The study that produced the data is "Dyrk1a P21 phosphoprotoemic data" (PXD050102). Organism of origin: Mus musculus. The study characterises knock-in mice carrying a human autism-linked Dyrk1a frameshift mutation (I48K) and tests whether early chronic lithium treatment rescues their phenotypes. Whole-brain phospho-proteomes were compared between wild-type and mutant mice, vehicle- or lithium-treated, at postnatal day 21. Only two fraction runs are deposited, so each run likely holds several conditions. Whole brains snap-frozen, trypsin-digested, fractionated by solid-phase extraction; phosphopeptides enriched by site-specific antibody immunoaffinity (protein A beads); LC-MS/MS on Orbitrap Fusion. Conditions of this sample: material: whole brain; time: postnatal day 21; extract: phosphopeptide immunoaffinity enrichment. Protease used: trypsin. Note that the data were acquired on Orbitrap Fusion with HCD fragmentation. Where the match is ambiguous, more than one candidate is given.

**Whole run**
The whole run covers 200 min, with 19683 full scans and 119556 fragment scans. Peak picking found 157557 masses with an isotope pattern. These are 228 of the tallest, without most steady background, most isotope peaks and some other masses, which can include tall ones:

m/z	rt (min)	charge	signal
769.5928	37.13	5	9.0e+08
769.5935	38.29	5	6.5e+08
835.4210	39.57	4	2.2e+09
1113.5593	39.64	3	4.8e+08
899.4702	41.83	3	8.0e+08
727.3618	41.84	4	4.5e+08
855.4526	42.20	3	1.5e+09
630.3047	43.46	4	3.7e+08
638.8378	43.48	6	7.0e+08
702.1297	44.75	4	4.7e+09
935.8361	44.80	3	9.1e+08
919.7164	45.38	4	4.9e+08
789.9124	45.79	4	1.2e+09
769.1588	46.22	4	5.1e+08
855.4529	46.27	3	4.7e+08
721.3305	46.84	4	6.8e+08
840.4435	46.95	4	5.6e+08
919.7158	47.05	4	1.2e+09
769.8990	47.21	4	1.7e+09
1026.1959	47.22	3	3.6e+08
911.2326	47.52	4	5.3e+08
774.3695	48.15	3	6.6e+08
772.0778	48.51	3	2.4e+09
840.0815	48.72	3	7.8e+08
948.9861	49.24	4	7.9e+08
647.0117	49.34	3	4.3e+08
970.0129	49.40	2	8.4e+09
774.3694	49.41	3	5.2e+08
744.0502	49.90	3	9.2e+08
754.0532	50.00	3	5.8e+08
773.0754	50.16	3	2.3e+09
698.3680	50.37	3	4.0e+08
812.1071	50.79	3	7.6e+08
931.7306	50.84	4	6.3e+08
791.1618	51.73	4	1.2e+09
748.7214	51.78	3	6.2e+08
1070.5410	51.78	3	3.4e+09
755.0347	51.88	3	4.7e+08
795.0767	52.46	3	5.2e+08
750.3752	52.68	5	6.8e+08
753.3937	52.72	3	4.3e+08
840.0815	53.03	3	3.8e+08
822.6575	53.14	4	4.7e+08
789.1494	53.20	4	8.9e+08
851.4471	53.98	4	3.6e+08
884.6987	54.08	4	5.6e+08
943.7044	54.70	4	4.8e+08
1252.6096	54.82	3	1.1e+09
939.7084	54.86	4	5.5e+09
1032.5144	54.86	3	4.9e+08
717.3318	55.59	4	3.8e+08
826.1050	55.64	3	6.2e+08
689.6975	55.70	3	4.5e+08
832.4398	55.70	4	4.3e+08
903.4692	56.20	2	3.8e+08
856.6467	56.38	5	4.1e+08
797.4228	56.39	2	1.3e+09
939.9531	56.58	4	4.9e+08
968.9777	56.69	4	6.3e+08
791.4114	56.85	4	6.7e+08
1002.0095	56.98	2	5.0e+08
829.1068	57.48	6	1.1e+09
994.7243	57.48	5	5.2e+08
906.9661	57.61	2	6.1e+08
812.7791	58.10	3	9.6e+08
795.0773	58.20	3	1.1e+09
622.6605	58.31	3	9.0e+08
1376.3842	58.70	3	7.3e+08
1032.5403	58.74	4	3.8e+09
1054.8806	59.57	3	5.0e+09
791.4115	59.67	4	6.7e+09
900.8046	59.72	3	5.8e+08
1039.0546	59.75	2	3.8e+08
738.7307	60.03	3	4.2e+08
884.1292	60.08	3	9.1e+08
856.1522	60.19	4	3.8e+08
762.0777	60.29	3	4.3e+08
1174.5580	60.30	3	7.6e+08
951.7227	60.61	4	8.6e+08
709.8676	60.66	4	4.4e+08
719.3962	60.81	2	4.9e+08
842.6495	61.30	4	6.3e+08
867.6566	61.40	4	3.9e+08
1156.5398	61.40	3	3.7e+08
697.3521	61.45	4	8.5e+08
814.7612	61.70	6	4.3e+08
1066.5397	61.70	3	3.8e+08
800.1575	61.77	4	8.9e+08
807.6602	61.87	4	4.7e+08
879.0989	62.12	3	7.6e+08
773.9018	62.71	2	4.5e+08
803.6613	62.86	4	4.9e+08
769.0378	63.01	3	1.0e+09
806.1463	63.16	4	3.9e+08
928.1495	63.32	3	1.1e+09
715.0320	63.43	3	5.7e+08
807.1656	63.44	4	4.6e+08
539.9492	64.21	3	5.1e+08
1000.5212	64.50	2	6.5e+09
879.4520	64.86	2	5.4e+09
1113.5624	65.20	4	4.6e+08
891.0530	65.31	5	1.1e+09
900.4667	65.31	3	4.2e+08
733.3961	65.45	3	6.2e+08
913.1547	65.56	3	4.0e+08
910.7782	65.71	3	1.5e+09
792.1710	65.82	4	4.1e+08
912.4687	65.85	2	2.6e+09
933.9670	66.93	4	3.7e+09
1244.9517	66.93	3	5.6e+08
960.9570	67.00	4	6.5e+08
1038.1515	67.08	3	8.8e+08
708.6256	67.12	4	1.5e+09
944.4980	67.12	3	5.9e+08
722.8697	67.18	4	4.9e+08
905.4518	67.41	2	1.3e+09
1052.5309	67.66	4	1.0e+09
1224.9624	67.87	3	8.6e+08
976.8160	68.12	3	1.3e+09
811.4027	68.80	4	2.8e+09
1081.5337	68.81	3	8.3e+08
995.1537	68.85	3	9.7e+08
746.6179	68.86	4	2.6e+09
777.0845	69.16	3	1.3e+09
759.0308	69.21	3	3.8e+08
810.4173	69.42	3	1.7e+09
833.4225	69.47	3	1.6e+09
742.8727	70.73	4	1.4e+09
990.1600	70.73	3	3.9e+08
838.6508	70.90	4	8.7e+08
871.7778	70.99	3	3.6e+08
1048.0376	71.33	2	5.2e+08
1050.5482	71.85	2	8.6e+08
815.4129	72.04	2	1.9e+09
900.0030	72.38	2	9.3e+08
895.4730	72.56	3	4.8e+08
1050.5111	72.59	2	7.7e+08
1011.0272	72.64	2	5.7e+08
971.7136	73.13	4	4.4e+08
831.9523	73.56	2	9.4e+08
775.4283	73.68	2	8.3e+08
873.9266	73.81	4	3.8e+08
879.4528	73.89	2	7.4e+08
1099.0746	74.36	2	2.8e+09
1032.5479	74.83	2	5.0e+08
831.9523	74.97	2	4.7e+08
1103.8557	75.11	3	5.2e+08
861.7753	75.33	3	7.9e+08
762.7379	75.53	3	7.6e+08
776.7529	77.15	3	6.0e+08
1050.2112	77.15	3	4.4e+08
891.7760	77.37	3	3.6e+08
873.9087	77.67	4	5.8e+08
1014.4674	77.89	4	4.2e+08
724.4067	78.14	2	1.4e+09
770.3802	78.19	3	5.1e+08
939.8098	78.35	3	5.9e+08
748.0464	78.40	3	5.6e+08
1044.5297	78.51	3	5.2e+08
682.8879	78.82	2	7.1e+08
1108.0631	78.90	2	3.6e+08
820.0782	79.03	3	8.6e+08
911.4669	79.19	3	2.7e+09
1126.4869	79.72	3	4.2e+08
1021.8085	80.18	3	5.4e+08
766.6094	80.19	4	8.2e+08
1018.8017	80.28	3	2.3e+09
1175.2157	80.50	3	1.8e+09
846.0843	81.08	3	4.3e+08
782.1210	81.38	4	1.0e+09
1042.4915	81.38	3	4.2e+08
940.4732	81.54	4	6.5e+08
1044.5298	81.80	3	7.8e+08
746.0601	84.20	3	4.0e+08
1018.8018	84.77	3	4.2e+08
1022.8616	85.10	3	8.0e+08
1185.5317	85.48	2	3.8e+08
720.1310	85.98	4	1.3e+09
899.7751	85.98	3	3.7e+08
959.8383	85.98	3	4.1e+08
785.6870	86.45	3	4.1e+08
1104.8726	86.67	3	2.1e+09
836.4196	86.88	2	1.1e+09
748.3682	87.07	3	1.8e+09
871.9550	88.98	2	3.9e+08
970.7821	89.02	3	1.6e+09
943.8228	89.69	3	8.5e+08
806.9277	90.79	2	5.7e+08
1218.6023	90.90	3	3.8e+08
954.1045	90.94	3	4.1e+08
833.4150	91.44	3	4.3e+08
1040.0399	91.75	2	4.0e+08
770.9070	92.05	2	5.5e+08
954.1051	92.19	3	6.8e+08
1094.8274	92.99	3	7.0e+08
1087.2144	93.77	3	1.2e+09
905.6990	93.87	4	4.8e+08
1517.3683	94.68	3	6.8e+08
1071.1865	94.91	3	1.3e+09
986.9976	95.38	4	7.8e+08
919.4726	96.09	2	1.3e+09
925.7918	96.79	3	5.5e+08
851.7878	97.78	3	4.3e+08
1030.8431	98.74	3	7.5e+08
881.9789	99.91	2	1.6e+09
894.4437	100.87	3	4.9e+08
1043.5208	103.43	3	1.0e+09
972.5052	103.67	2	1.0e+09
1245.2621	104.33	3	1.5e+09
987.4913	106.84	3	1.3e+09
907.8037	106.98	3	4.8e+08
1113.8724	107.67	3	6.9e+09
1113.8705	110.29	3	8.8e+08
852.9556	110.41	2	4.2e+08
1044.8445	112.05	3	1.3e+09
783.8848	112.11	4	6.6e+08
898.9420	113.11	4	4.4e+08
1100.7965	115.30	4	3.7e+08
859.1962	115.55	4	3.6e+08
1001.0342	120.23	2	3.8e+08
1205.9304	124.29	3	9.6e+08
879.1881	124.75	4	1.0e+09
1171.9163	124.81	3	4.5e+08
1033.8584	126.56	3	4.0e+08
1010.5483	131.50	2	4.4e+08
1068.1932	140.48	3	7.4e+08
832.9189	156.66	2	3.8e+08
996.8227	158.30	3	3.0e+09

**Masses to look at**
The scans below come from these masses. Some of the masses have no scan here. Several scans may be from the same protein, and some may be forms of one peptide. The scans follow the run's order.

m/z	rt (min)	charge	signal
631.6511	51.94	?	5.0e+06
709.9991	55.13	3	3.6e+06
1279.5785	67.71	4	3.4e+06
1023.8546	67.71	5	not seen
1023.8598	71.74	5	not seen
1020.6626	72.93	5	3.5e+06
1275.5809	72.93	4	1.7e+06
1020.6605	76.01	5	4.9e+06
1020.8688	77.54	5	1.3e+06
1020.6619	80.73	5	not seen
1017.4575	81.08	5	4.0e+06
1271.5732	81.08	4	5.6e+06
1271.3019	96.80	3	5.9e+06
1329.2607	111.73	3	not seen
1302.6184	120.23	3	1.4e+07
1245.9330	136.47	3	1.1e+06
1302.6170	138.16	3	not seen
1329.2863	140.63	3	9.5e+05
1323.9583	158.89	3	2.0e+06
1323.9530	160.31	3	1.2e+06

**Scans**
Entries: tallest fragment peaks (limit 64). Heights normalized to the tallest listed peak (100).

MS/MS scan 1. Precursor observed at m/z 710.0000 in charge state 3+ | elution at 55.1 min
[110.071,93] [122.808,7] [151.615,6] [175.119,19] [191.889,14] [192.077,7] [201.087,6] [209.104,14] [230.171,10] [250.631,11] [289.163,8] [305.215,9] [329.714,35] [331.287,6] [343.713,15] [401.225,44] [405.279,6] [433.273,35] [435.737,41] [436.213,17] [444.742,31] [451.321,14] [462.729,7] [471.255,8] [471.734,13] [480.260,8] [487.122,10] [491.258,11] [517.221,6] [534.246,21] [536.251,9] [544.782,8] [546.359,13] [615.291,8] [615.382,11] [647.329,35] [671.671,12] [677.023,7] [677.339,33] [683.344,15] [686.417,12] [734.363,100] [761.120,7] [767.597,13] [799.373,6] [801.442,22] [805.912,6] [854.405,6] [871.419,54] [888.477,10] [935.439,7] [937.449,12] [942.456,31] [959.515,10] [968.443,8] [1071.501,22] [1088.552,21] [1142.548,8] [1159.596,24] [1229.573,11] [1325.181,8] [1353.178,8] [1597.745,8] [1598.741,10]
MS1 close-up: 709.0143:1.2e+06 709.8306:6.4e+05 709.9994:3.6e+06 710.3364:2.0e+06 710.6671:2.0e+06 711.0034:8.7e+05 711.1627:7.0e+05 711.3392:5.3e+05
Match: [+304.2071]-QLS[+79.9663]ADSAEAHSLNMNR 99%
From: Serine/threonine-protein kinase SIK3 (Sik3, Q6P4S6)
Interpreted peaks:
110.071  H immonium
175.119  y1
201.087  int(AE)
209.104  int(AH)
289.163  y2
305.215  intact tag
405.279  a1
433.273  b1
436.213  y7^2+
462.729  y8-H2O^2+
471.734  y8^2+
517.221  y4-NH3
534.246  y4
536.251  y9^2+
546.359  b2
615.291  y11^2+
615.382  b3-H3PO4
647.329  y5
677.339  parent-H3PO4^3+
686.417  b4-H3PO4
734.363  y6
799.373  y15-H3PO4^2+
801.442  b5-H3PO4
805.912  b13-H3PO4^2+
854.405  y7-NH3
871.419  y7
888.477  b6-H3PO4
942.456  y8
959.515  b7-H3PO4
968.443  b6-H2O
1071.501  y9
1088.552  b8-H3PO4
1142.548  y10
1159.596  b9-H3PO4
1229.573  y11
1597.745  y15-H3PO4
1598.741  y15-H3PO4 M+1

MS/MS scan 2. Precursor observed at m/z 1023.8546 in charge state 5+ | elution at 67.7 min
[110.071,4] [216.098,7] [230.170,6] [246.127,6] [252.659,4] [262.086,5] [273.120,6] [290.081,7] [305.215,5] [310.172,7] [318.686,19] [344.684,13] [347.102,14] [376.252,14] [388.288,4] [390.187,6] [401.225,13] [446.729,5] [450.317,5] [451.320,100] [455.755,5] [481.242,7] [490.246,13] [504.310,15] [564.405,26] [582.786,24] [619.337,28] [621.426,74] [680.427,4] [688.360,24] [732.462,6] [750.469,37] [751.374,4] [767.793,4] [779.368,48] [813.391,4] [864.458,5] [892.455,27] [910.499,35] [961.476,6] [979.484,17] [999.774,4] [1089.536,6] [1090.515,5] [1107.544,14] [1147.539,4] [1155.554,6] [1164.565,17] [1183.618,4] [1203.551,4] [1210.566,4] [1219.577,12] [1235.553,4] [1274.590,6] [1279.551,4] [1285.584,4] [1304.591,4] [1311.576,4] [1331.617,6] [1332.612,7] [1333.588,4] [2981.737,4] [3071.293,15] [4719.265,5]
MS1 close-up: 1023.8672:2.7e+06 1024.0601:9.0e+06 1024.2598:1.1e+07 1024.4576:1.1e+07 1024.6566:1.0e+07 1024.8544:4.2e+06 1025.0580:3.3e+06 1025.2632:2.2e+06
Match: [+304.2071]-AQDC[+57.0215]ISQGPSPTPTHGYAHQPPLM[+15.9949]HS[+79.9663]ESM[+15.9949]EEDC[+57.0215]LC[+57.0215]EGLK[+304.2071] 40%; [+304.2071]-AQDC[+57.0215]ISQGPSPTPTHGYAHQPPLM[+15.9949]HSES[+79.9663]M[+15.9949]EEDC[+57.0215]LC[+57.0215]EGLK[+304.2071] 40%; [+304.2071]-AQDC[+57.0215]ISQGPSPT[+79.9663]PTHGYAHQPPLM[+15.9949]HSESM[+15.9949]EEDC[+57.0215]LC[+57.0215]EGLK[+304.2071] 5%; anything else 15%
The fragments leave the site open.
From: Serine/threonine-protein kinase SIK3 (Sik3, Q6P4S6)
Interpreted peaks (first sequence):
110.071  H immonium
216.098  int(SQ)
262.086  int(C[+57.0215]E-CO)
273.120  int(SQG)
290.081  int(C[+57.0215]E)
305.215  intact tag
347.102  int(C[+57.0215]EG)
376.252  b1
451.320  y1
455.755  y5^2+
504.310  b2
564.405  y2
619.337  b3
621.426  y3
732.462  y4-H2O
750.469  y4
751.374  a4
779.368  b4
813.391  b20^3+
864.458  a5
892.455  b5
910.499  y5
961.476  b6-H2O
979.484  b6
1089.536  b7-H2O
1090.515  b7-NH3
1107.544  b7
1147.539  b8-NH3
1155.554  b19^2+
1164.565  b8
1183.618  y7
1210.566  b20-H2O^2+
1219.577  b20^2+
1331.617  b10-NH3
1332.612  b10-NH3 M+1

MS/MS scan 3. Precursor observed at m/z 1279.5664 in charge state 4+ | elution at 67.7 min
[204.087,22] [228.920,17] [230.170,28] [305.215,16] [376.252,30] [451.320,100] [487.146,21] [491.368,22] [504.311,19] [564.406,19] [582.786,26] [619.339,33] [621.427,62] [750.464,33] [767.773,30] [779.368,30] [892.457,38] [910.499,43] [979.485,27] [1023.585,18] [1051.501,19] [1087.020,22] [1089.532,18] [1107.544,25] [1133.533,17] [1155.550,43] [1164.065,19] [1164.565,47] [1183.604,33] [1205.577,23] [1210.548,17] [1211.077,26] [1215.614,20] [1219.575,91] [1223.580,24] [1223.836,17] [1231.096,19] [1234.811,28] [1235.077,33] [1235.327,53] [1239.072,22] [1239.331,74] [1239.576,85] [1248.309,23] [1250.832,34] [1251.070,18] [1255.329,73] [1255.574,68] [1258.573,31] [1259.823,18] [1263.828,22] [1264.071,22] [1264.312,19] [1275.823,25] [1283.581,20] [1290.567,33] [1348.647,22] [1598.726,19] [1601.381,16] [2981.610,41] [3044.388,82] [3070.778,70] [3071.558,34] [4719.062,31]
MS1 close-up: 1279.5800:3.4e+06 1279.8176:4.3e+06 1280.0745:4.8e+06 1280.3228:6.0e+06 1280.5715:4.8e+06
Match: [+304.2071]-AQDC[+57.0215]ISQGPSPTPTHGYAHQPPLM[+15.9949]HS[+79.9663]ESM[+15.9949]EEDC[+57.0215]LC[+57.0215]EGLK[+304.2071] 60%; [+304.2071]-AQDC[+57.0215]ISQGPSPTPTHGYAHQPPLM[+15.9949]HSES[+79.9663]M[+15.9949]EEDC[+57.0215]LC[+57.0215]EGLK[+304.2071] 40%
The fragments leave the site open.
From: Serine/threonine-protein kinase SIK3 (Sik3, Q6P4S6)
Interpreted peaks (first sequence):
305.215  intact tag
376.252  b1
451.320  y1
504.311  b2
564.406  y2
619.339  b3
621.427  y3
750.464  y4
779.368  b4
892.457  b5
910.499  y5
979.485  b6
1023.585  y6
1051.501  b17^2+
1087.020  b18^2+
1089.532  b7-H2O
1107.544  b7
1155.550  b19^2+
1164.565  b8
1183.604  y7
1219.575  b20^2+
1290.567  y19-H3PO4^2+
1348.647  b10
1598.726  b26^2+

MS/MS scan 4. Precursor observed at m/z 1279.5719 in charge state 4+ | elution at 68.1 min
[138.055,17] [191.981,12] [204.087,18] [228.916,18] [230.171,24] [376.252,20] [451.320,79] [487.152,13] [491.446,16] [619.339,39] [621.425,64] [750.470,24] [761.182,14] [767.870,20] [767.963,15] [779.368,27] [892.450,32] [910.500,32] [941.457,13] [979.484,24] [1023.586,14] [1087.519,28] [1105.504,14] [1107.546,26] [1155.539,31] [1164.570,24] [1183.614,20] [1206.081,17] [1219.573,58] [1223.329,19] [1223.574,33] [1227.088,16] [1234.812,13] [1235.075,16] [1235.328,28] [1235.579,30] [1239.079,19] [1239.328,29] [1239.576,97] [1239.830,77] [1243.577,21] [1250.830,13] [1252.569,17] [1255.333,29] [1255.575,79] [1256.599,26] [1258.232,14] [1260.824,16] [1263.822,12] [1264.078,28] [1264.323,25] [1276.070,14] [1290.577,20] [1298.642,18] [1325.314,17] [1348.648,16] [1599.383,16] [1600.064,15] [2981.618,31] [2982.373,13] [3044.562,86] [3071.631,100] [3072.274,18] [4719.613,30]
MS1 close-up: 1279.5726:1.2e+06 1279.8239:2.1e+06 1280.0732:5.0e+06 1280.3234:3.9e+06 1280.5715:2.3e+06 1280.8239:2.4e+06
Match: [+304.2071]-AQDC[+57.0215]ISQGPSPTPTHGYAHQPPLM[+15.9949]HS[+79.9663]ESM[+15.9949]EEDC[+57.0215]LC[+57.0215]EGLK[+304.2071] 45%; [+304.2071]-AQDC[+57.0215]ISQGPSPTPTHGYAHQPPLM[+15.9949]HSES[+79.9663]M[+15.9949]EEDC[+57.0215]LC[+57.0215]EGLK[+304.2071] 45%
The fragments leave the site open.
From: Serine/threonine-protein kinase SIK3 (Sik3, Q6P4S6)
Interpreted peaks (first sequence):
376.252  b1
451.320  y1
619.339  b3
621.425  y3
750.470  y4
779.368  b4
892.450  b5
910.500  y5
941.457  b15^2+
979.484  b6
1023.586  y6
1107.546  b7
1155.539  b19^2+
1164.570  b8
1183.614  y7
1219.573  b20^2+
1290.577  y19-H3PO4^2+
1298.642  y8
1348.648  b10

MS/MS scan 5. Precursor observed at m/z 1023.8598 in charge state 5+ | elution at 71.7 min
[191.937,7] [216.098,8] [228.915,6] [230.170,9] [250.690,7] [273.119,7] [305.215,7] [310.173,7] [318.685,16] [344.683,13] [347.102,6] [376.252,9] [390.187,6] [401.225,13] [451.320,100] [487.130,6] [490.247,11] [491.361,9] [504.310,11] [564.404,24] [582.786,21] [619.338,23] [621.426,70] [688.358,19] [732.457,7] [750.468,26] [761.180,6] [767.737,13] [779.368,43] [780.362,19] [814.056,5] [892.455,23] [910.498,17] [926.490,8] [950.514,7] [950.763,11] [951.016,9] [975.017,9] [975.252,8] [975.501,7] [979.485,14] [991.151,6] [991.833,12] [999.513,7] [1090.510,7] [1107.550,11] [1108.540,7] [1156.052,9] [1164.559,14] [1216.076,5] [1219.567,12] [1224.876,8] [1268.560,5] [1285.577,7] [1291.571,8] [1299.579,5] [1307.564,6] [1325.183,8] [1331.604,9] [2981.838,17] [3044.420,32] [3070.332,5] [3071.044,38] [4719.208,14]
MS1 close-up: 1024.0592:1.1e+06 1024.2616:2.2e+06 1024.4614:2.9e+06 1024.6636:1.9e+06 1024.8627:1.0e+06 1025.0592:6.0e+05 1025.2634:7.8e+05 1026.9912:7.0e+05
Match: [+304.2071]-AQDC[+57.0215]ISQGPS[+79.9663]PTPTHGYAHQPPLM[+15.9949]HSESM[+15.9949]EEDC[+57.0215]LC[+57.0215]EGLK[+304.2071] 30%; [+304.2071]-AQDC[+57.0215]ISQGPSPT[+79.9663]PTHGYAHQPPLM[+15.9949]HSESM[+15.9949]EEDC[+57.0215]LC[+57.0215]EGLK[+304.2071] 25%; [+304.2071]-AQDC[+57.0215]ISQGPSPTPTHGYAHQPPLM[+15.9949]HS[+79.9663]ESM[+15.9949]EEDC[+57.0215]LC[+57.0215]EGLK[+304.2071] 10%; [+304.2071]-AQDC[+57.0215]ISQGPSPTPTHGYAHQPPLM[+15.9949]HSES[+79.9663]M[+15.9949]EEDC[+57.0215]LC[+57.0215]EGLK[+304.2071] 10%; anything else 25%
The fragments leave the site open.
From: Serine/threonine-protein kinase SIK3 (Sik3, Q6P4S6), if the peptide is right
Interpreted peaks (first sequence):
216.098  int(SQ)
273.119  int(SQG)
305.215  intact tag
347.102  int(C[+57.0215]EG)
376.252  b1
451.320  y1
504.310  b2
564.404  y2
619.338  b3
621.426  y3
732.457  y4-H2O
750.468  y4
779.368  b4
892.455  b5
910.498  y5
979.485  b6
1090.510  b7-NH3
1107.550  b7
1164.559  b8
1299.579  y19^2+

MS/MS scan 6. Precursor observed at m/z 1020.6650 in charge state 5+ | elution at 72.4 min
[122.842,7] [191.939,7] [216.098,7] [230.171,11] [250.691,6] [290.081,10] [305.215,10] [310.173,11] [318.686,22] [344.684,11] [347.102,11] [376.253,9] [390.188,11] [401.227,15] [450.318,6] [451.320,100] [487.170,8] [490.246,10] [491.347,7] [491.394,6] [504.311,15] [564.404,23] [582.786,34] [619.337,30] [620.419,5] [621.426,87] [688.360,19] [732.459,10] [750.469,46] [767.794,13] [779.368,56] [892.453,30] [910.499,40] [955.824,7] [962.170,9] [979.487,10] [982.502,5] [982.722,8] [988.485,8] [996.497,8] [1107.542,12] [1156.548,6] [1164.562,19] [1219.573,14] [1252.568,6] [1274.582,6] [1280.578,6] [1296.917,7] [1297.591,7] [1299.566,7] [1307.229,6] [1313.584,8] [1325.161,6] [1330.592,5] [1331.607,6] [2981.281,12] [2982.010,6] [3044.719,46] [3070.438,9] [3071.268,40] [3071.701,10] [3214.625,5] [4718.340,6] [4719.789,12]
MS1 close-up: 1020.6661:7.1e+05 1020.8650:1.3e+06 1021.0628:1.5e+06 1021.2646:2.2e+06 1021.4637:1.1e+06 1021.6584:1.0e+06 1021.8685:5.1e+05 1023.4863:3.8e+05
Match: [+304.2071]-AQDC[+57.0215]ISQGPSPTPTHGYAHQPPLM[+15.9949]HS[+79.9663]ESMEEDC[+57.0215]LC[+57.0215]EGLK[+304.2071] 25%; [+304.2071]-AQDC[+57.0215]ISQGPSPTPTHGYAHQPPLMHS[+79.9663]ESM[+15.9949]EEDC[+57.0215]LC[+57.0215]EGLK[+304.2071] 25%; [+304.2071]-AQDC[+57.0215]ISQGPSPTPTHGYAHQPPLM[+15.9949]HSES[+79.9663]MEEDC[+57.0215]LC[+57.0215]EGLK[+304.2071] 25%; anything else 25%
The fragments leave the site open.
From: Serine/threonine-protein kinase SIK3 (Sik3, Q6P4S6), if the peptide is right
Interpreted peaks (first sequence):
216.098  int(SQ)
290.081  int(C[+57.0215]E)
305.215  intact tag
347.102  int(C[+57.0215]EG)
376.253  b1
451.320  y1
504.311  b2
564.404  y2
619.337  b3
621.426  y3
732.459  y4-H2O
750.469  y4
779.368  b4
892.453  b5
910.499  y5
979.487  b6
1107.542  b7
1164.562  b8
1219.573  b20^2+

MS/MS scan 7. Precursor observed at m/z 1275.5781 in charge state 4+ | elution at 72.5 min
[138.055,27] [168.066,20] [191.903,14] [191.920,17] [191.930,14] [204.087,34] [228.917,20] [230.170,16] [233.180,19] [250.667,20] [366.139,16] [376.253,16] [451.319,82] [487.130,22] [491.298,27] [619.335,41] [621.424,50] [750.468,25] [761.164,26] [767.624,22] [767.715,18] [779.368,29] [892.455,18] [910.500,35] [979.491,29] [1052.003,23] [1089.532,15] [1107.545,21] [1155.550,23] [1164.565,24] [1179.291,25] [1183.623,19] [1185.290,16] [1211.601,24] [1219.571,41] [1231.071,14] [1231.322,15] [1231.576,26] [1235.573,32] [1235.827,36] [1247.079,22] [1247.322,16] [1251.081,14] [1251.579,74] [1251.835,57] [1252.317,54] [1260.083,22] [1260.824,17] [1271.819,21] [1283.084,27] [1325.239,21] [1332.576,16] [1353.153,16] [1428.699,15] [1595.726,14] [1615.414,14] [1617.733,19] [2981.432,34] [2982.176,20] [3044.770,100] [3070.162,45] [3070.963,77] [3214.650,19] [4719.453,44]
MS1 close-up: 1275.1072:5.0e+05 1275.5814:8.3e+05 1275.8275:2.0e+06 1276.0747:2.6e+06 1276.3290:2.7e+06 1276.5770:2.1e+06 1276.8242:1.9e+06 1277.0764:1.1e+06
Match: [+304.2071]-AQDC[+57.0215]ISQGPSPTPTHGYAHQPPLMHS[+79.9663]ESM[+15.9949]EEDC[+57.0215]LC[+57.0215]EGLK[+304.2071] 30%; [+304.2071]-AQDC[+57.0215]ISQGPSPTPTHGYAHQPPLM[+15.9949]HS[+79.9663]ESMEEDC[+57.0215]LC[+57.0215]EGLK[+304.2071] 30%; [+304.2071]-AQDC[+57.0215]ISQGPSPTPTHGYAHQPPLM[+15.9949]HSES[+79.9663]MEEDC[+57.0215]LC[+57.0215]EGLK[+304.2071] 30%
The fragments leave the site open.
From: Serine/threonine-protein kinase SIK3 (Sik3, Q6P4S6)
Interpreted peaks (first sequence):
376.253  b1
451.319  y1
619.335  b3
621.424  y3
750.468  y4
779.368  b4
892.455  b5
910.500  y5
979.491  b6
1089.532  b7-H2O
1107.545  b7
1155.550  b19^2+
1164.565  b8
1183.623  y7
1219.571  b20^2+
1251.081  parent-H3PO4^4+

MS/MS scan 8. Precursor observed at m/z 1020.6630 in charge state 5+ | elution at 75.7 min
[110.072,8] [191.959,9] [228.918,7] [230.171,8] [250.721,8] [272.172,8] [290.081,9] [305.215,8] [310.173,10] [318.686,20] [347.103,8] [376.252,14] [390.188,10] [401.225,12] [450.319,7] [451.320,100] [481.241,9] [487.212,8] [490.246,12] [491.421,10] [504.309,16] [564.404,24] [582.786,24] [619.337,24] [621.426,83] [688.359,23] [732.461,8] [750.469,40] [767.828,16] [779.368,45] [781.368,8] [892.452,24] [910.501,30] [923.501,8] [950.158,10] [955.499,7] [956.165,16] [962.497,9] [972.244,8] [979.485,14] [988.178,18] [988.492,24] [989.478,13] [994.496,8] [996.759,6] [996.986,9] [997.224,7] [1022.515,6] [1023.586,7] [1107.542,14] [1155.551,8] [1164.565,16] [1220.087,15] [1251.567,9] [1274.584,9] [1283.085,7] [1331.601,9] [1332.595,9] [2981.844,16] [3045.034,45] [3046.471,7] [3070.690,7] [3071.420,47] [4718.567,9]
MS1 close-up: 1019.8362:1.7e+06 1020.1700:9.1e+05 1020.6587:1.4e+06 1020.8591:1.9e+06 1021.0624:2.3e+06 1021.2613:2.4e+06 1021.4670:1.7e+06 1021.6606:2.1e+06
Match: [+304.2071]-AQDC[+57.0215]ISQGPSPTPTHGYAHQPPLM[+15.9949]HS[+79.9663]ESMEEDC[+57.0215]LC[+57.0215]EGLK[+304.2071] 25%; [+304.2071]-AQDC[+57.0215]ISQGPSPTPTHGYAHQPPLMHS[+79.9663]ESM[+15.9949]EEDC[+57.0215]LC[+57.0215]EGLK[+304.2071] 25%; [+304.2071]-AQDC[+57.0215]ISQGPSPTPTHGYAHQPPLM[+15.9949]HSES[+79.9663]MEEDC[+57.0215]LC[+57.0215]EGLK[+304.2071] 25%; [+304.2071]-AQDC[+57.0215]ISQGPS[+79.9663]PTPTHGYAHQPPLM[+15.9949]HSESMEEDC[+57.0215]LC[+57.0215]EGLK[+304.2071] 10%; anything else 15%
The fragments leave the site open.
From: Serine/threonine-protein kinase SIK3 (Sik3, Q6P4S6), if the peptide is right
Interpreted peaks (first sequence):
110.072  H immonium
290.081  int(C[+57.0215]E)
305.215  intact tag
347.103  int(C[+57.0215]EG)
376.252  b1
451.320  y1
504.309  b2
564.404  y2
619.337  b3
621.426  y3
732.461  y4-H2O
750.469  y4
779.368  b4
892.452  b5
910.501  y5
979.485  b6
1023.586  y6
1107.542  b7
1155.551  b19^2+
1164.565  b8

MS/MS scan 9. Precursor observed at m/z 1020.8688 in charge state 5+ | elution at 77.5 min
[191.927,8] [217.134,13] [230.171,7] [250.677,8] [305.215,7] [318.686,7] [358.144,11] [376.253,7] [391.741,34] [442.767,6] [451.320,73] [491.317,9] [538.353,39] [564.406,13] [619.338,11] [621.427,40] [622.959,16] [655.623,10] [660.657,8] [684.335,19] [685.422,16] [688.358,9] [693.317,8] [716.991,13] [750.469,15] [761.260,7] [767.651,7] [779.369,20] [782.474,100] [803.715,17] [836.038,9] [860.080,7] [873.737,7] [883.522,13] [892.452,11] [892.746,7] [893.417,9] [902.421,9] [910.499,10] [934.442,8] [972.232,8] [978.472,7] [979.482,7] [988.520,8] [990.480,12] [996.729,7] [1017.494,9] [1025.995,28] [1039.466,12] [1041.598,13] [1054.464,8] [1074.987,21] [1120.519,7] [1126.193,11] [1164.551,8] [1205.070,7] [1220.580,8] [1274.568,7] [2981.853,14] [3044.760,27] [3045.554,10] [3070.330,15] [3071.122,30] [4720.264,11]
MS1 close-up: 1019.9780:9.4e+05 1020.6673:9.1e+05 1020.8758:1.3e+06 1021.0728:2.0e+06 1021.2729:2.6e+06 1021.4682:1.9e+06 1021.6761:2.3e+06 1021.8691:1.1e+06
Match: [+304.2071]-AQDC[+57.0215]ISQGPS[+79.9663]PTPTHGYAHQPPLM[+15.9949]HSESMEEDC[+57.0215]LC[+57.0215]EGLK[+304.2071] with an M+1 precursor 30%; [+304.2071]-AQDC[+57.0215]ISQGPS[+79.9663]PTPTHGYAHQPPLMHSESM[+15.9949]EEDC[+57.0215]LC[+57.0215]EGLK[+304.2071] with an M+1 precursor 30%; [+304.2071]-AQDC[+57.0215]ISQGPSPT[+79.9663]PTHGYAHQPPLM[+15.9949]HSESMEEDC[+57.0215]LC[+57.0215]EGLK[+304.2071] with an M+1 precursor 10%; [+304.2071]-AQDC[+57.0215]ISQGPSPTPTHGYAHQPPLM[+15.9949]HS[+79.9663]ESMEEDC[+57.0215]LC[+57.0215]EGLK[+304.2071] with an M+1 precursor 5%; anything else 25%
The fragments leave the site open.
From: Serine/threonine-protein kinase SIK3 (Sik3, Q6P4S6), if the peptide is right
Interpreted peaks (first sequence):
305.215  intact tag
376.253  b1
451.320  y1
564.406  y2
619.338  b3
621.427  y3
750.469  y4
779.369  b4
892.452  b5
910.499  y5
979.482  b6

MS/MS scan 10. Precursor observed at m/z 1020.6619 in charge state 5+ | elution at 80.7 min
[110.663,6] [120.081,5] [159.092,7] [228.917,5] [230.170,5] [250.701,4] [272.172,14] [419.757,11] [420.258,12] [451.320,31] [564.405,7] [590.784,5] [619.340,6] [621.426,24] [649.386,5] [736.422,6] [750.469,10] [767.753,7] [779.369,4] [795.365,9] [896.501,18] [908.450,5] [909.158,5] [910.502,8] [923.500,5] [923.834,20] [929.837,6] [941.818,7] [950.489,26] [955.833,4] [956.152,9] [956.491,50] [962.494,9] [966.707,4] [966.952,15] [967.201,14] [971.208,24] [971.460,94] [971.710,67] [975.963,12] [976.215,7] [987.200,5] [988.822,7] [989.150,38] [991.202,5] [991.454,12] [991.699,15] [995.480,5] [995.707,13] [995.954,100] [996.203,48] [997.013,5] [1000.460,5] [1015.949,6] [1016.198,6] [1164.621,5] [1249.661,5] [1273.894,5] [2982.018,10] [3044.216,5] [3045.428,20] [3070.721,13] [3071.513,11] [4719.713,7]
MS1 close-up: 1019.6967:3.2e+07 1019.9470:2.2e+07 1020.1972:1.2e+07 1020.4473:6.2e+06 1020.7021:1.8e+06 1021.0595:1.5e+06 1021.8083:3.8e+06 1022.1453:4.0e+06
Match: [+304.2071]-AQDC[+57.0215]IS[+79.9663]QGPSPTPTHGYAHQPPLMHSESM[+15.9949]EEDC[+57.0215]LC[+57.0215]EGLK[+304.2071] 15%; [+304.2071]-AQDC[+57.0215]IS[+79.9663]QGPSPTPTHGYAHQPPLM[+15.9949]HSESMEEDC[+57.0215]LC[+57.0215]EGLK[+304.2071] 15%; [+304.2071]-AQDC[+57.0215]ISQGPS[+79.9663]PTPTHGYAHQPPLM[+15.9949]HSESMEEDC[+57.0215]LC[+57.0215]EGLK[+304.2071] 15%; anything else 55%
The fragments leave the site open.
From: Serine/threonine-protein kinase SIK3 (Sik3, Q6P4S6), if the peptide is right
Interpreted peaks (first sequence):
451.320  y1
564.405  y2
619.340  b3
621.426  y3
750.469  y4
779.369  b4
910.502  y5

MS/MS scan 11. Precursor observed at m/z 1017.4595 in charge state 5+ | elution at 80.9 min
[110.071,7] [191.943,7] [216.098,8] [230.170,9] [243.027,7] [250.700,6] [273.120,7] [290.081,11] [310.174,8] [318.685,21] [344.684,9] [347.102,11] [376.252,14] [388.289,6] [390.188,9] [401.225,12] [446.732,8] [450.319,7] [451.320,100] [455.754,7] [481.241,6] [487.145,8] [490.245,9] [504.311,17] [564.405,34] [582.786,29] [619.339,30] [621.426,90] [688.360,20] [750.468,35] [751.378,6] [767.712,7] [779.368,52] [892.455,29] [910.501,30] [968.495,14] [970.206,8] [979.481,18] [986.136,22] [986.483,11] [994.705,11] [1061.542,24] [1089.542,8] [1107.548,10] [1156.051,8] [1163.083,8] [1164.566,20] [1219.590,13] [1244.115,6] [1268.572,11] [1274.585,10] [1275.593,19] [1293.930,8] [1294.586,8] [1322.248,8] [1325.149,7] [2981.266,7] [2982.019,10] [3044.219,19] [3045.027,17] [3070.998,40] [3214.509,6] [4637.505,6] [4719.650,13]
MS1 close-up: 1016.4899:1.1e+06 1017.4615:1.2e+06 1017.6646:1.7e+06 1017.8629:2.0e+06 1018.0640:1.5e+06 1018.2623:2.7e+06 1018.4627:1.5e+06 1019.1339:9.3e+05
Match: [+304.2071]-AQDC[+57.0215]ISQGPSPTPTHGYAHQPPLMHS[+79.9663]ESMEEDC[+57.0215]LC[+57.0215]EGLK[+304.2071] 40%; [+304.2071]-AQDC[+57.0215]ISQGPSPTPTHGYAHQPPLMHSES[+79.9663]MEEDC[+57.0215]LC[+57.0215]EGLK[+304.2071] 40%; anything else 20%
The fragments leave the site open.
From: Serine/threonine-protein kinase SIK3 (Sik3, Q6P4S6), if the peptide is right
Interpreted peaks (first sequence):
110.071  H immonium
216.098  int(SQ)
273.120  int(SQG)
290.081  int(C[+57.0215]E)
347.102  int(C[+57.0215]EG)
376.252  b1
451.320  y1
455.754  y5^2+
504.311  b2
564.405  y2
619.339  b3
621.426  y3
750.468  y4
751.378  a4
779.368  b4
892.455  b5
910.501  y5
979.481  b6
1089.542  b7-H2O
1107.548  b7
1164.566  b8
1219.590  b20^2+
1274.585  y19-H3PO4^2+

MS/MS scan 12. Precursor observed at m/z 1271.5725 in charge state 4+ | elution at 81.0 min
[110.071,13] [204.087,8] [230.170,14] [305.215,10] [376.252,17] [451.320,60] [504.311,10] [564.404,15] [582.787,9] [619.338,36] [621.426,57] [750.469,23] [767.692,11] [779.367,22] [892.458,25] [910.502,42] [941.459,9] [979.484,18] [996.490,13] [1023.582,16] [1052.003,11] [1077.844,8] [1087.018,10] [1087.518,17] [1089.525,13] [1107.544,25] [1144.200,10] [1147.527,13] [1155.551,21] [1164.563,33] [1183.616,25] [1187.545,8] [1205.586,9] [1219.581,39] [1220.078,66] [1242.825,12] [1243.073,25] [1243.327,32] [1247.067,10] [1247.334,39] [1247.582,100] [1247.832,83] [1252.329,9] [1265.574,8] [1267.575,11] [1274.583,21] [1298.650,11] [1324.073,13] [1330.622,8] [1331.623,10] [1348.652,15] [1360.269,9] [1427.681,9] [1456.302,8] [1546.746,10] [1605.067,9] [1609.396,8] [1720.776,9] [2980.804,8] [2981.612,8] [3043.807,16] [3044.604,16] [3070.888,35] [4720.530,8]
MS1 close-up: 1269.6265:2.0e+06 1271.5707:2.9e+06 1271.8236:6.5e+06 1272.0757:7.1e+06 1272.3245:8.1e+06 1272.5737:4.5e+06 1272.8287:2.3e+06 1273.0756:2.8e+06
Match: [+304.2071]-AQDC[+57.0215]ISQGPSPTPTHGYAHQPPLMHS[+79.9663]ESMEEDC[+57.0215]LC[+57.0215]EGLK[+304.2071] 50%; [+304.2071]-AQDC[+57.0215]ISQGPSPTPTHGYAHQPPLMHSES[+79.9663]MEEDC[+57.0215]LC[+57.0215]EGLK[+304.2071] 45%
The fragments leave the site open.
From: Serine/threonine-protein kinase SIK3 (Sik3, Q6P4S6)
Interpreted peaks (first sequence):
110.071  H immonium
305.215  intact tag
376.252  b1
451.320  y1
504.311  b2
564.404  y2
619.338  b3
621.426  y3
750.469  y4
779.367  b4
892.458  b5
910.502  y5
941.459  b15^2+
979.484  b6
1023.582  y6
1087.018  b18^2+
1087.518  b18^2+ M+1
1089.525  b7-H2O
1107.544  b7
1155.551  b19^2+
1164.563  b8
1183.616  y7
1219.581  b20^2+
1220.078  b20^2+ M+1
1274.583  y19-H3PO4^2+
1298.650  y8
1331.623  b10-NH3
1348.652  b10
1427.681  y9
1546.746  b12

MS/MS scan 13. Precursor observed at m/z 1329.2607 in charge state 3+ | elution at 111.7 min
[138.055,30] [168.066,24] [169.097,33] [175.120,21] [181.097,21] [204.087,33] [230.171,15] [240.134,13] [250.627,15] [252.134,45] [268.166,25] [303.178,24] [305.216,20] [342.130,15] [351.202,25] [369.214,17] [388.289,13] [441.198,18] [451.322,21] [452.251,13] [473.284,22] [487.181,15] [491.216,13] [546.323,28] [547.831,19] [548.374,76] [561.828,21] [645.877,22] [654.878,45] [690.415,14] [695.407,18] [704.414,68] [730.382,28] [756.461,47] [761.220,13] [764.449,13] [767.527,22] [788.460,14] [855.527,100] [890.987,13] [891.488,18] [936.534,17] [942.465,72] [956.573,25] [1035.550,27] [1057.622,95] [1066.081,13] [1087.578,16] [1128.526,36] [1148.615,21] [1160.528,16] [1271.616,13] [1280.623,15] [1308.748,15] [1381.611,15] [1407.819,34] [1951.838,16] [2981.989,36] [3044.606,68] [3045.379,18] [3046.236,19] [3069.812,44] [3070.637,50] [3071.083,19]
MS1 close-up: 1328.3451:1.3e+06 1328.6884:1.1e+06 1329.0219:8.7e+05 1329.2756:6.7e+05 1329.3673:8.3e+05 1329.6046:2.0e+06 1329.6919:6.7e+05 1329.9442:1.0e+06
Match: [+304.2071]-GPSPLVTM[+15.9949]T[+79.9663]PAVPAVT[+79.9663]PVDEESSDGEPDQEAVQR 35%; [+304.2071]-GPSPLVTM[+15.9949]T[+79.9663]PAVPAVTPVDEES[+79.9663]SDGEPDQEAVQR 25%; [+304.2071]-GPSPLVTM[+15.9949]T[+79.9663]PAVPAVTPVDEESS[+79.9663]DGEPDQEAVQR 20%; anything else 20%
The fragments leave the site open.
From: Serine/threonine-protein kinase SIK3 (Sik3, Q6P4S6), if the peptide is right
Interpreted peaks (first sequence):
175.120  y1
268.166  int(PAV)
303.178  y2
305.216  intact tag
342.130  int(EPD)
441.198  int(PVDE)
473.284  y4
546.323  b3
730.382  y6
756.461  b5
855.527  b6
942.465  y8
956.573  b7
1128.526  y10

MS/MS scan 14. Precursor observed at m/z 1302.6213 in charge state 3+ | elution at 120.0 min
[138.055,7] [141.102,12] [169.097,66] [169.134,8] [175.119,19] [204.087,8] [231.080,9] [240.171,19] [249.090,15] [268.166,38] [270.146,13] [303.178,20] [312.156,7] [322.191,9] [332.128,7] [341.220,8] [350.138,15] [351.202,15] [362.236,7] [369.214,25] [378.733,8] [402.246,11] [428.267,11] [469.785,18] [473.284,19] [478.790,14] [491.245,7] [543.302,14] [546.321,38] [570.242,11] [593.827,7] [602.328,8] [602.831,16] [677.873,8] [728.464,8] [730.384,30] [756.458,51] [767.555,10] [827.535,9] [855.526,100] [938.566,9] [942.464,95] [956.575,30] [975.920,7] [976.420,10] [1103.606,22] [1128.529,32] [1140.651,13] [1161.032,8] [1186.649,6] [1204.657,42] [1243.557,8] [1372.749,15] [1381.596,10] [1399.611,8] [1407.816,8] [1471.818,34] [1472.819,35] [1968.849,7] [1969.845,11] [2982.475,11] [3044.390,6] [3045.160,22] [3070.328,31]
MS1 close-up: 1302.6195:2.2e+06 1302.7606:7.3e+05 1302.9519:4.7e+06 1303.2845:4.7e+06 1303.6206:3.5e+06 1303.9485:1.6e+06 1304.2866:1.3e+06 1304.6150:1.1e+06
Match: [+304.2071]-GPSPLVTM[+15.9949]TPAVPAVTPVDEESS[+79.9663]DGEPDQEAVQR 50%; [+304.2071]-GPSPLVTM[+15.9949]TPAVPAVTPVDEES[+79.9663]SDGEPDQEAVQR 35%; [+304.2071]-GPSPLVTM[+15.9949]TPAVPAVT[+79.9663]PVDEESSDGEPDQEAVQR 10%
The fragments leave the site open.
From: Serine/threonine-protein kinase SIK3 (Sik3, Q6P4S6)
Interpreted peaks (first sequence):
141.102  int(PA-CO)
169.097  int(PA)
175.119  y1
231.080  int(TM[+15.9949]-H2O)
249.090  int(TM[+15.9949])
268.166  int(PAV)
270.146  int(TPA)
303.178  y2
312.156  int(PVD)
332.128  int(TM[+15.9949]T-H2O)
350.138  int(TM[+15.9949]T)
362.236  b1
369.214  int(TPAV)
402.246  y3
473.284  y4
546.321  b3
570.242  int(PVDEE)
602.328  y5
728.464  a5
730.384  y6
756.458  b5
827.535  a6
855.526  b6
938.566  b7-H2O
942.464  y8
956.575  b7
1103.606  b8
1128.529  y10
1186.649  b9-H2O
1204.657  b9
1243.557  y11
1372.749  b11
1399.611  y13-H3PO4
1407.816  b12-CH4SO
1471.818  b12
1472.819  b12 M+1
1968.849  y18-H3PO4
1969.845  y18-H3PO4 M+1

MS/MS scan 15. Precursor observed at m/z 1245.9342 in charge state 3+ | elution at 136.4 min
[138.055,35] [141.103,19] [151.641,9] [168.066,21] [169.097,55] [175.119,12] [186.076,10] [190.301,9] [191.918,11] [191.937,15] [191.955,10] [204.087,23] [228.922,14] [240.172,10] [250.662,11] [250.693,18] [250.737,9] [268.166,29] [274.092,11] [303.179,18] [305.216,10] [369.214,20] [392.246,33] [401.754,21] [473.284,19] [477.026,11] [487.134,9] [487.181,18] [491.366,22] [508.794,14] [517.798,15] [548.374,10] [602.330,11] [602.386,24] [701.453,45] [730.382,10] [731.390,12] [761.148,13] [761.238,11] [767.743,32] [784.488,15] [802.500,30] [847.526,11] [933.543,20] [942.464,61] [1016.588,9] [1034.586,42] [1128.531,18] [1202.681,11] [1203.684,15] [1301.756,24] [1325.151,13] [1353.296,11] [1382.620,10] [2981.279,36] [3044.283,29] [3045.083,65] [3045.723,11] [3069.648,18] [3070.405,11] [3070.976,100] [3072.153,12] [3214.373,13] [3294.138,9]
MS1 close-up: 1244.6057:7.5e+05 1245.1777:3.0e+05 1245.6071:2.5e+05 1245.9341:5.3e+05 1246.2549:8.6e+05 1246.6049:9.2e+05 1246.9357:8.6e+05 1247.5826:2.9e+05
Match: [+304.2071]-SPLVTMTPAVPAVT[+79.9663]PVDEESSDGEPDQEAVQR 45%; [+304.2071]-SPLVTMTPAVPAVTPVDEES[+79.9663]SDGEPDQEAVQR 25%; [+304.2071]-SPLVTMTPAVPAVTPVDEESS[+79.9663]DGEPDQEAVQR 20%
The fragments leave the site open.
From: Serine/threonine-protein kinase SIK3 (Sik3, Q6P4S6)
Interpreted peaks (first sequence):
175.119  y1
268.166  int(PAV)
303.179  y2
305.216  intact tag
369.214  int(TPAV)
392.246  b1
473.284  y4
602.330  y5
602.386  b3
701.453  b4
730.382  y6
784.488  b5-H2O
802.500  b5
933.543  b6
942.464  y8
1016.588  b7-H2O
1034.586  b7
1128.531  y10
1202.681  b9
1203.684  b9 M+1
1301.756  b10

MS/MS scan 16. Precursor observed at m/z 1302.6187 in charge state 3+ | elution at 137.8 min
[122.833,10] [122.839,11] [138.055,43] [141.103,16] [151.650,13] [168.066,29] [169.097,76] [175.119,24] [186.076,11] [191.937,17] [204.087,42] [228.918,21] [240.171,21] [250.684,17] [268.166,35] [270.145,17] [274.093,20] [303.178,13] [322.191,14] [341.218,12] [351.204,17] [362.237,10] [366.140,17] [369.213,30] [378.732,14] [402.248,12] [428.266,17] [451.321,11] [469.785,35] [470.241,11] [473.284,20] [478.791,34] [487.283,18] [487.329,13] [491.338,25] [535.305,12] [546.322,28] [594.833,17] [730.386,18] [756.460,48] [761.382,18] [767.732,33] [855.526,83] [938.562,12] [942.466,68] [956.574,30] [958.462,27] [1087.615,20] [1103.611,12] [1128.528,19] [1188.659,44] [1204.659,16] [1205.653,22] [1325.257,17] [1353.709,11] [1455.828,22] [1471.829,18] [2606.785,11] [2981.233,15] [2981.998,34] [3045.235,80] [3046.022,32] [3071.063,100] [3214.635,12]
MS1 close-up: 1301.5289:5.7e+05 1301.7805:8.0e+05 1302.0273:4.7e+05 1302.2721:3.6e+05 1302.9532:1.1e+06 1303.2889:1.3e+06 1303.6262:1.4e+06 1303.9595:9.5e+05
Match: [+304.2071]-GPSPLVTM[+15.9949]TPAVPAVT[+79.9663]PVDEESSDGEPDQEAVQR 35%; [+304.2071]-GPSPLVTM[+15.9949]TPAVPAVTPVDEESS[+79.9663]DGEPDQEAVQR 30%; [+304.2071]-GPSPLVTM[+15.9949]TPAVPAVTPVDEES[+79.9663]SDGEPDQEAVQR 25%
The fragments leave the site open.
From: Serine/threonine-protein kinase SIK3 (Sik3, Q6P4S6)
Interpreted peaks (first sequence):
175.119  y1
268.166  int(PAV)
270.145  int(TPA)
303.178  y2
362.237  b1
369.213  int(TPAV)
402.248  y3
473.284  y4
546.322  b3
730.386  y6
756.460  b5
855.526  b6
938.562  b7-H2O
942.466  y8
956.574  b7
1103.611  b8
1128.528  y10
1204.659  b9
1205.653  b9 M+1
1471.829  b12

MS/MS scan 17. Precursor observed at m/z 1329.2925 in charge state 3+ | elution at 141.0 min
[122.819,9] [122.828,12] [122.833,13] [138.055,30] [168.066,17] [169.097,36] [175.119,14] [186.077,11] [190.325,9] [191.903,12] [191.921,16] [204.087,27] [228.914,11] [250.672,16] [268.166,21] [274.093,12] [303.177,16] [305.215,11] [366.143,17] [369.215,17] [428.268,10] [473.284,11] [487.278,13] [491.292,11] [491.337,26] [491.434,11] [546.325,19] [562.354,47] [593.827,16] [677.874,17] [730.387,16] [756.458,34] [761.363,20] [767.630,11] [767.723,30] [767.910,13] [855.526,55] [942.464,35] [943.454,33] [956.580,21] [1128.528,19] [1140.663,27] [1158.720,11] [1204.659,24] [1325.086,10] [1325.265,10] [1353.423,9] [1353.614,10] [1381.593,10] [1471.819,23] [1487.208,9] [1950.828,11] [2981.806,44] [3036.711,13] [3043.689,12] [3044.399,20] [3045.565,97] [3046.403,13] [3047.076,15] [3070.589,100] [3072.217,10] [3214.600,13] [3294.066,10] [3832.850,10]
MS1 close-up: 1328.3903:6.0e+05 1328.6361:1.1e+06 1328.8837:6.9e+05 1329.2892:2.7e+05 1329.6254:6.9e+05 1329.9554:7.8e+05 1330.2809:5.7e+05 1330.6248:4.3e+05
Match: [+304.2071]-GPSPLVTM[+15.9949]TPAVPAVT[+79.9663]PVDEESS[+79.9663]DGEPDQEAVQR 30%; [+304.2071]-GPSPLVTM[+15.9949]TPAVPAVT[+79.9663]PVDEES[+79.9663]SDGEPDQEAVQR 30%; [+304.2071]-GPSPLVTM[+15.9949]TPAVPAVTPVDEES[+79.9663]S[+79.9663]DGEPDQEAVQR 20%; anything else 20%
The fragments leave the site open.
From: Serine/threonine-protein kinase SIK3 (Sik3, Q6P4S6)
Interpreted peaks (first sequence):
175.119  y1
268.166  int(PAV)
303.177  y2
305.215  intact tag
369.215  int(TPAV)
473.284  y4
546.325  b3
730.387  y6
756.458  b5
855.526  b6
942.464  y8
956.580  b7
1128.528  y10
1140.663  b9-CH4SO
1204.659  b9
1471.819  b12

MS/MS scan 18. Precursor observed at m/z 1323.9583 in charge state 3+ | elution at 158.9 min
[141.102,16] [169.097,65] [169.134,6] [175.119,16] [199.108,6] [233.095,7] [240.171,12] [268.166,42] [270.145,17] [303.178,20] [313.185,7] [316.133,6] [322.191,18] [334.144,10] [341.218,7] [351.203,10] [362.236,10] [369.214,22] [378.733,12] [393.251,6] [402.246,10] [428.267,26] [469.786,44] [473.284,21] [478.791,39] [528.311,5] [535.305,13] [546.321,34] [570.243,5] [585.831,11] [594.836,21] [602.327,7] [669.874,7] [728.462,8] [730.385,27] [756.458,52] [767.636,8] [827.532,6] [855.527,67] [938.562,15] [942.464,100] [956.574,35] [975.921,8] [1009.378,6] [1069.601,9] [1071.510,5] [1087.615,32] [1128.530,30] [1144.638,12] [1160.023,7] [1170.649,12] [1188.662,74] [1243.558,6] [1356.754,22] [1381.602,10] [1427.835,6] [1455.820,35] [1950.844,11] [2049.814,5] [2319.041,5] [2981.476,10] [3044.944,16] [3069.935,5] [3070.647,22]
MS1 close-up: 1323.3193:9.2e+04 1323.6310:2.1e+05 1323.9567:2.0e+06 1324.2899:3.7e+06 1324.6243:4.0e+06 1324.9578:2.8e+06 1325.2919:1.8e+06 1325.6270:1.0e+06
Match: [+304.2071]-GPSPLVTMTPAVPAVT[+79.9663]PVDEESS[+79.9663]DGEPDQEAVQR 40%; [+304.2071]-GPSPLVTMTPAVPAVT[+79.9663]PVDEES[+79.9663]SDGEPDQEAVQR 30%; [+304.2071]-GPSPLVTMTPAVPAVTPVDEES[+79.9663]S[+79.9663]DGEPDQEAVQR 20%
The fragments leave the site open.
From: Serine/threonine-protein kinase SIK3 (Sik3, Q6P4S6)
Interpreted peaks (first sequence):
141.102  int(PA-CO)
169.097  int(PA)
175.119  y1
199.108  int(TP)
233.095  int(TM)
268.166  int(PAV)
270.145  int(TPA)
303.178  y2
316.133  int(TMT-H2O)
334.144  int(TMT)
362.236  b1
369.214  int(TPAV)
402.246  y3
473.284  y4
528.311  b3-H2O
546.321  b3
570.243  int(PVDEE)
602.327  y5
728.462  a5
730.385  y6
756.458  b5
827.532  a6
855.527  b6
938.562  b7-H2O
942.464  y8
956.574  b7
1069.601  b8-H2O
1071.510  y9
1087.615  b8
1128.530  y10
1170.649  b9-H2O
1188.662  b9
1243.558  y11
1356.754  b11
1427.835  a12
1455.820  b12

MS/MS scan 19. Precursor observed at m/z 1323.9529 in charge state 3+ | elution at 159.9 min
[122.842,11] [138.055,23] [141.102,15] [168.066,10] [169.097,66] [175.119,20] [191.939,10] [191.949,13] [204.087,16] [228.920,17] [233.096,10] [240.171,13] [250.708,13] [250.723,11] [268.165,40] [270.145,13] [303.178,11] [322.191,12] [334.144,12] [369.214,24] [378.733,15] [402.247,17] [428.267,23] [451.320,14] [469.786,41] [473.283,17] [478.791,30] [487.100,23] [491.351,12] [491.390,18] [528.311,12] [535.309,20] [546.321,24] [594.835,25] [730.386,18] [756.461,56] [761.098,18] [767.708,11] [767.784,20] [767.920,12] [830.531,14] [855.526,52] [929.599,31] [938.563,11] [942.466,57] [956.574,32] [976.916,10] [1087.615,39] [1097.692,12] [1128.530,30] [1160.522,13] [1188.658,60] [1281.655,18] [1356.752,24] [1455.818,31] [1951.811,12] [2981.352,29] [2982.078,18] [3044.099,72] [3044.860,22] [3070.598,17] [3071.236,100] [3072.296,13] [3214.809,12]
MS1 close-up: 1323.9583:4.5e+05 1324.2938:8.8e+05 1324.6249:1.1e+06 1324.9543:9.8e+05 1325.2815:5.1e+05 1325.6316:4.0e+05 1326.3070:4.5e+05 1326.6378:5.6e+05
Match: [+304.2071]-GPSPLVTMTPAVPAVT[+79.9663]PVDEESS[+79.9663]DGEPDQEAVQR 35%; [+304.2071]-GPSPLVTMTPAVPAVT[+79.9663]PVDEES[+79.9663]SDGEPDQEAVQR 35%; [+304.2071]-GPSPLVTMTPAVPAVTPVDEES[+79.9663]S[+79.9663]DGEPDQEAVQR 20%
The fragments leave the site open.
From: Serine/threonine-protein kinase SIK3 (Sik3, Q6P4S6)
Interpreted peaks (first sequence):
175.119  y1
268.165  int(PAV)
270.145  int(TPA)
303.178  y2
334.144  int(TMT)
369.214  int(TPAV)
402.247  y3
473.283  y4
528.311  b3-H2O
546.321  b3
730.386  y6
756.461  b5
855.526  b6
938.563  b7-H2O
942.466  y8
956.574  b7
1087.615  b8
1128.530  y10
1188.658  b9
1356.752  b11
1455.818  b12

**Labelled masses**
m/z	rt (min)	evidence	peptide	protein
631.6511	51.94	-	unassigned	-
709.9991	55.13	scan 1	[+304.2071]-QLS[+79.9663]ADSAEAHSLNMNR	Sik3
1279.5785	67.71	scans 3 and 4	[+304.2071]-AQDC[+57.0215]ISQGPSPTPTHGYAHQPPLM[+15.9949]HS[+79.9663]ESM[+15.9949]EEDC[+57.0215]LC[+57.0215]EGLK[+304.2071] (site uncertain)	Sik3
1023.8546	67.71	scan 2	[+304.2071]-AQDC[+57.0215]ISQGPSPTPTHGYAHQPPLM[+15.9949]HS[+79.9663]ESM[+15.9949]EEDC[+57.0215]LC[+57.0215]EGLK[+304.2071] (site uncertain)	Sik3
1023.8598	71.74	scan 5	[+304.2071]-AQDC[+57.0215]ISQGPS[+79.9663]PTPTHGYAHQPPLM[+15.9949]HSESM[+15.9949]EEDC[+57.0215]LC[+57.0215]EGLK[+304.2071] (only a guess)	Sik3, if the peptide is right
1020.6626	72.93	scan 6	[+304.2071]-AQDC[+57.0215]ISQGPSPTPTHGYAHQPPLM[+15.9949]HS[+79.9663]ESMEEDC[+57.0215]LC[+57.0215]EGLK[+304.2071] (only a guess)	Sik3, if the peptide is right
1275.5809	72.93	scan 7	[+304.2071]-AQDC[+57.0215]ISQGPSPTPTHGYAHQPPLMHS[+79.9663]ESM[+15.9949]EEDC[+57.0215]LC[+57.0215]EGLK[+304.2071] (site uncertain)	Sik3
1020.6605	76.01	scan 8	[+304.2071]-AQDC[+57.0215]ISQGPSPTPTHGYAHQPPLM[+15.9949]HS[+79.9663]ESMEEDC[+57.0215]LC[+57.0215]EGLK[+304.2071] (only a guess)	Sik3, if the peptide is right
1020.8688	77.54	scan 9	[+304.2071]-AQDC[+57.0215]ISQGPS[+79.9663]PTPTHGYAHQPPLM[+15.9949]HSESMEEDC[+57.0215]LC[+57.0215]EGLK[+304.2071] with an M+1 precursor (only a guess)	Sik3, if the peptide is right
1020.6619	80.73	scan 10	[+304.2071]-AQDC[+57.0215]IS[+79.9663]QGPSPTPTHGYAHQPPLMHSESM[+15.9949]EEDC[+57.0215]LC[+57.0215]EGLK[+304.2071] (only a guess)	Sik3, if the peptide is right
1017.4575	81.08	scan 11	[+304.2071]-AQDC[+57.0215]ISQGPSPTPTHGYAHQPPLMHS[+79.9663]ESMEEDC[+57.0215]LC[+57.0215]EGLK[+304.2071] (only a guess)	Sik3, if the peptide is right
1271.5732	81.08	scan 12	[+304.2071]-AQDC[+57.0215]ISQGPSPTPTHGYAHQPPLMHS[+79.9663]ESMEEDC[+57.0215]LC[+57.0215]EGLK[+304.2071] (site uncertain)	Sik3
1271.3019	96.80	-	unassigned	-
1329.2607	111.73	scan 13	[+304.2071]-GPSPLVTM[+15.9949]T[+79.9663]PAVPAVT[+79.9663]PVDEESSDGEPDQEAVQR (only a guess)	Sik3, if the peptide is right
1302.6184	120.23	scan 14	[+304.2071]-GPSPLVTM[+15.9949]TPAVPAVTPVDEESS[+79.9663]DGEPDQEAVQR (site uncertain)	Sik3
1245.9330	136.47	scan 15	[+304.2071]-SPLVTMTPAVPAVT[+79.9663]PVDEESSDGEPDQEAVQR (site uncertain)	Sik3
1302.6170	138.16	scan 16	[+304.2071]-GPSPLVTM[+15.9949]TPAVPAVT[+79.9663]PVDEESSDGEPDQEAVQR (site uncertain)	Sik3
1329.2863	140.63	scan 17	[+304.2071]-GPSPLVTM[+15.9949]TPAVPAVT[+79.9663]PVDEESS[+79.9663]DGEPDQEAVQR (site uncertain)	Sik3
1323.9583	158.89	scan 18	[+304.2071]-GPSPLVTMTPAVPAVT[+79.9663]PVDEESS[+79.9663]DGEPDQEAVQR (site uncertain)	Sik3
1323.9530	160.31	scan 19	[+304.2071]-GPSPLVTMTPAVPAVT[+79.9663]PVDEESS[+79.9663]DGEPDQEAVQR (site uncertain)	Sik3

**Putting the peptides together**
- Scans 1, 2, 3, 4, 7, 12, 14, 15, 16, 17, 18 and 19: 4 peptides of Serine/threonine-protein kinase SIK3 (Sik3, Q6P4S6). These scans cover residues 570-603, 912-927 and 1116-1154 of its 1369 residues. Scans 5, 6, 8, 9, 10, 11 and 13 may belong here too.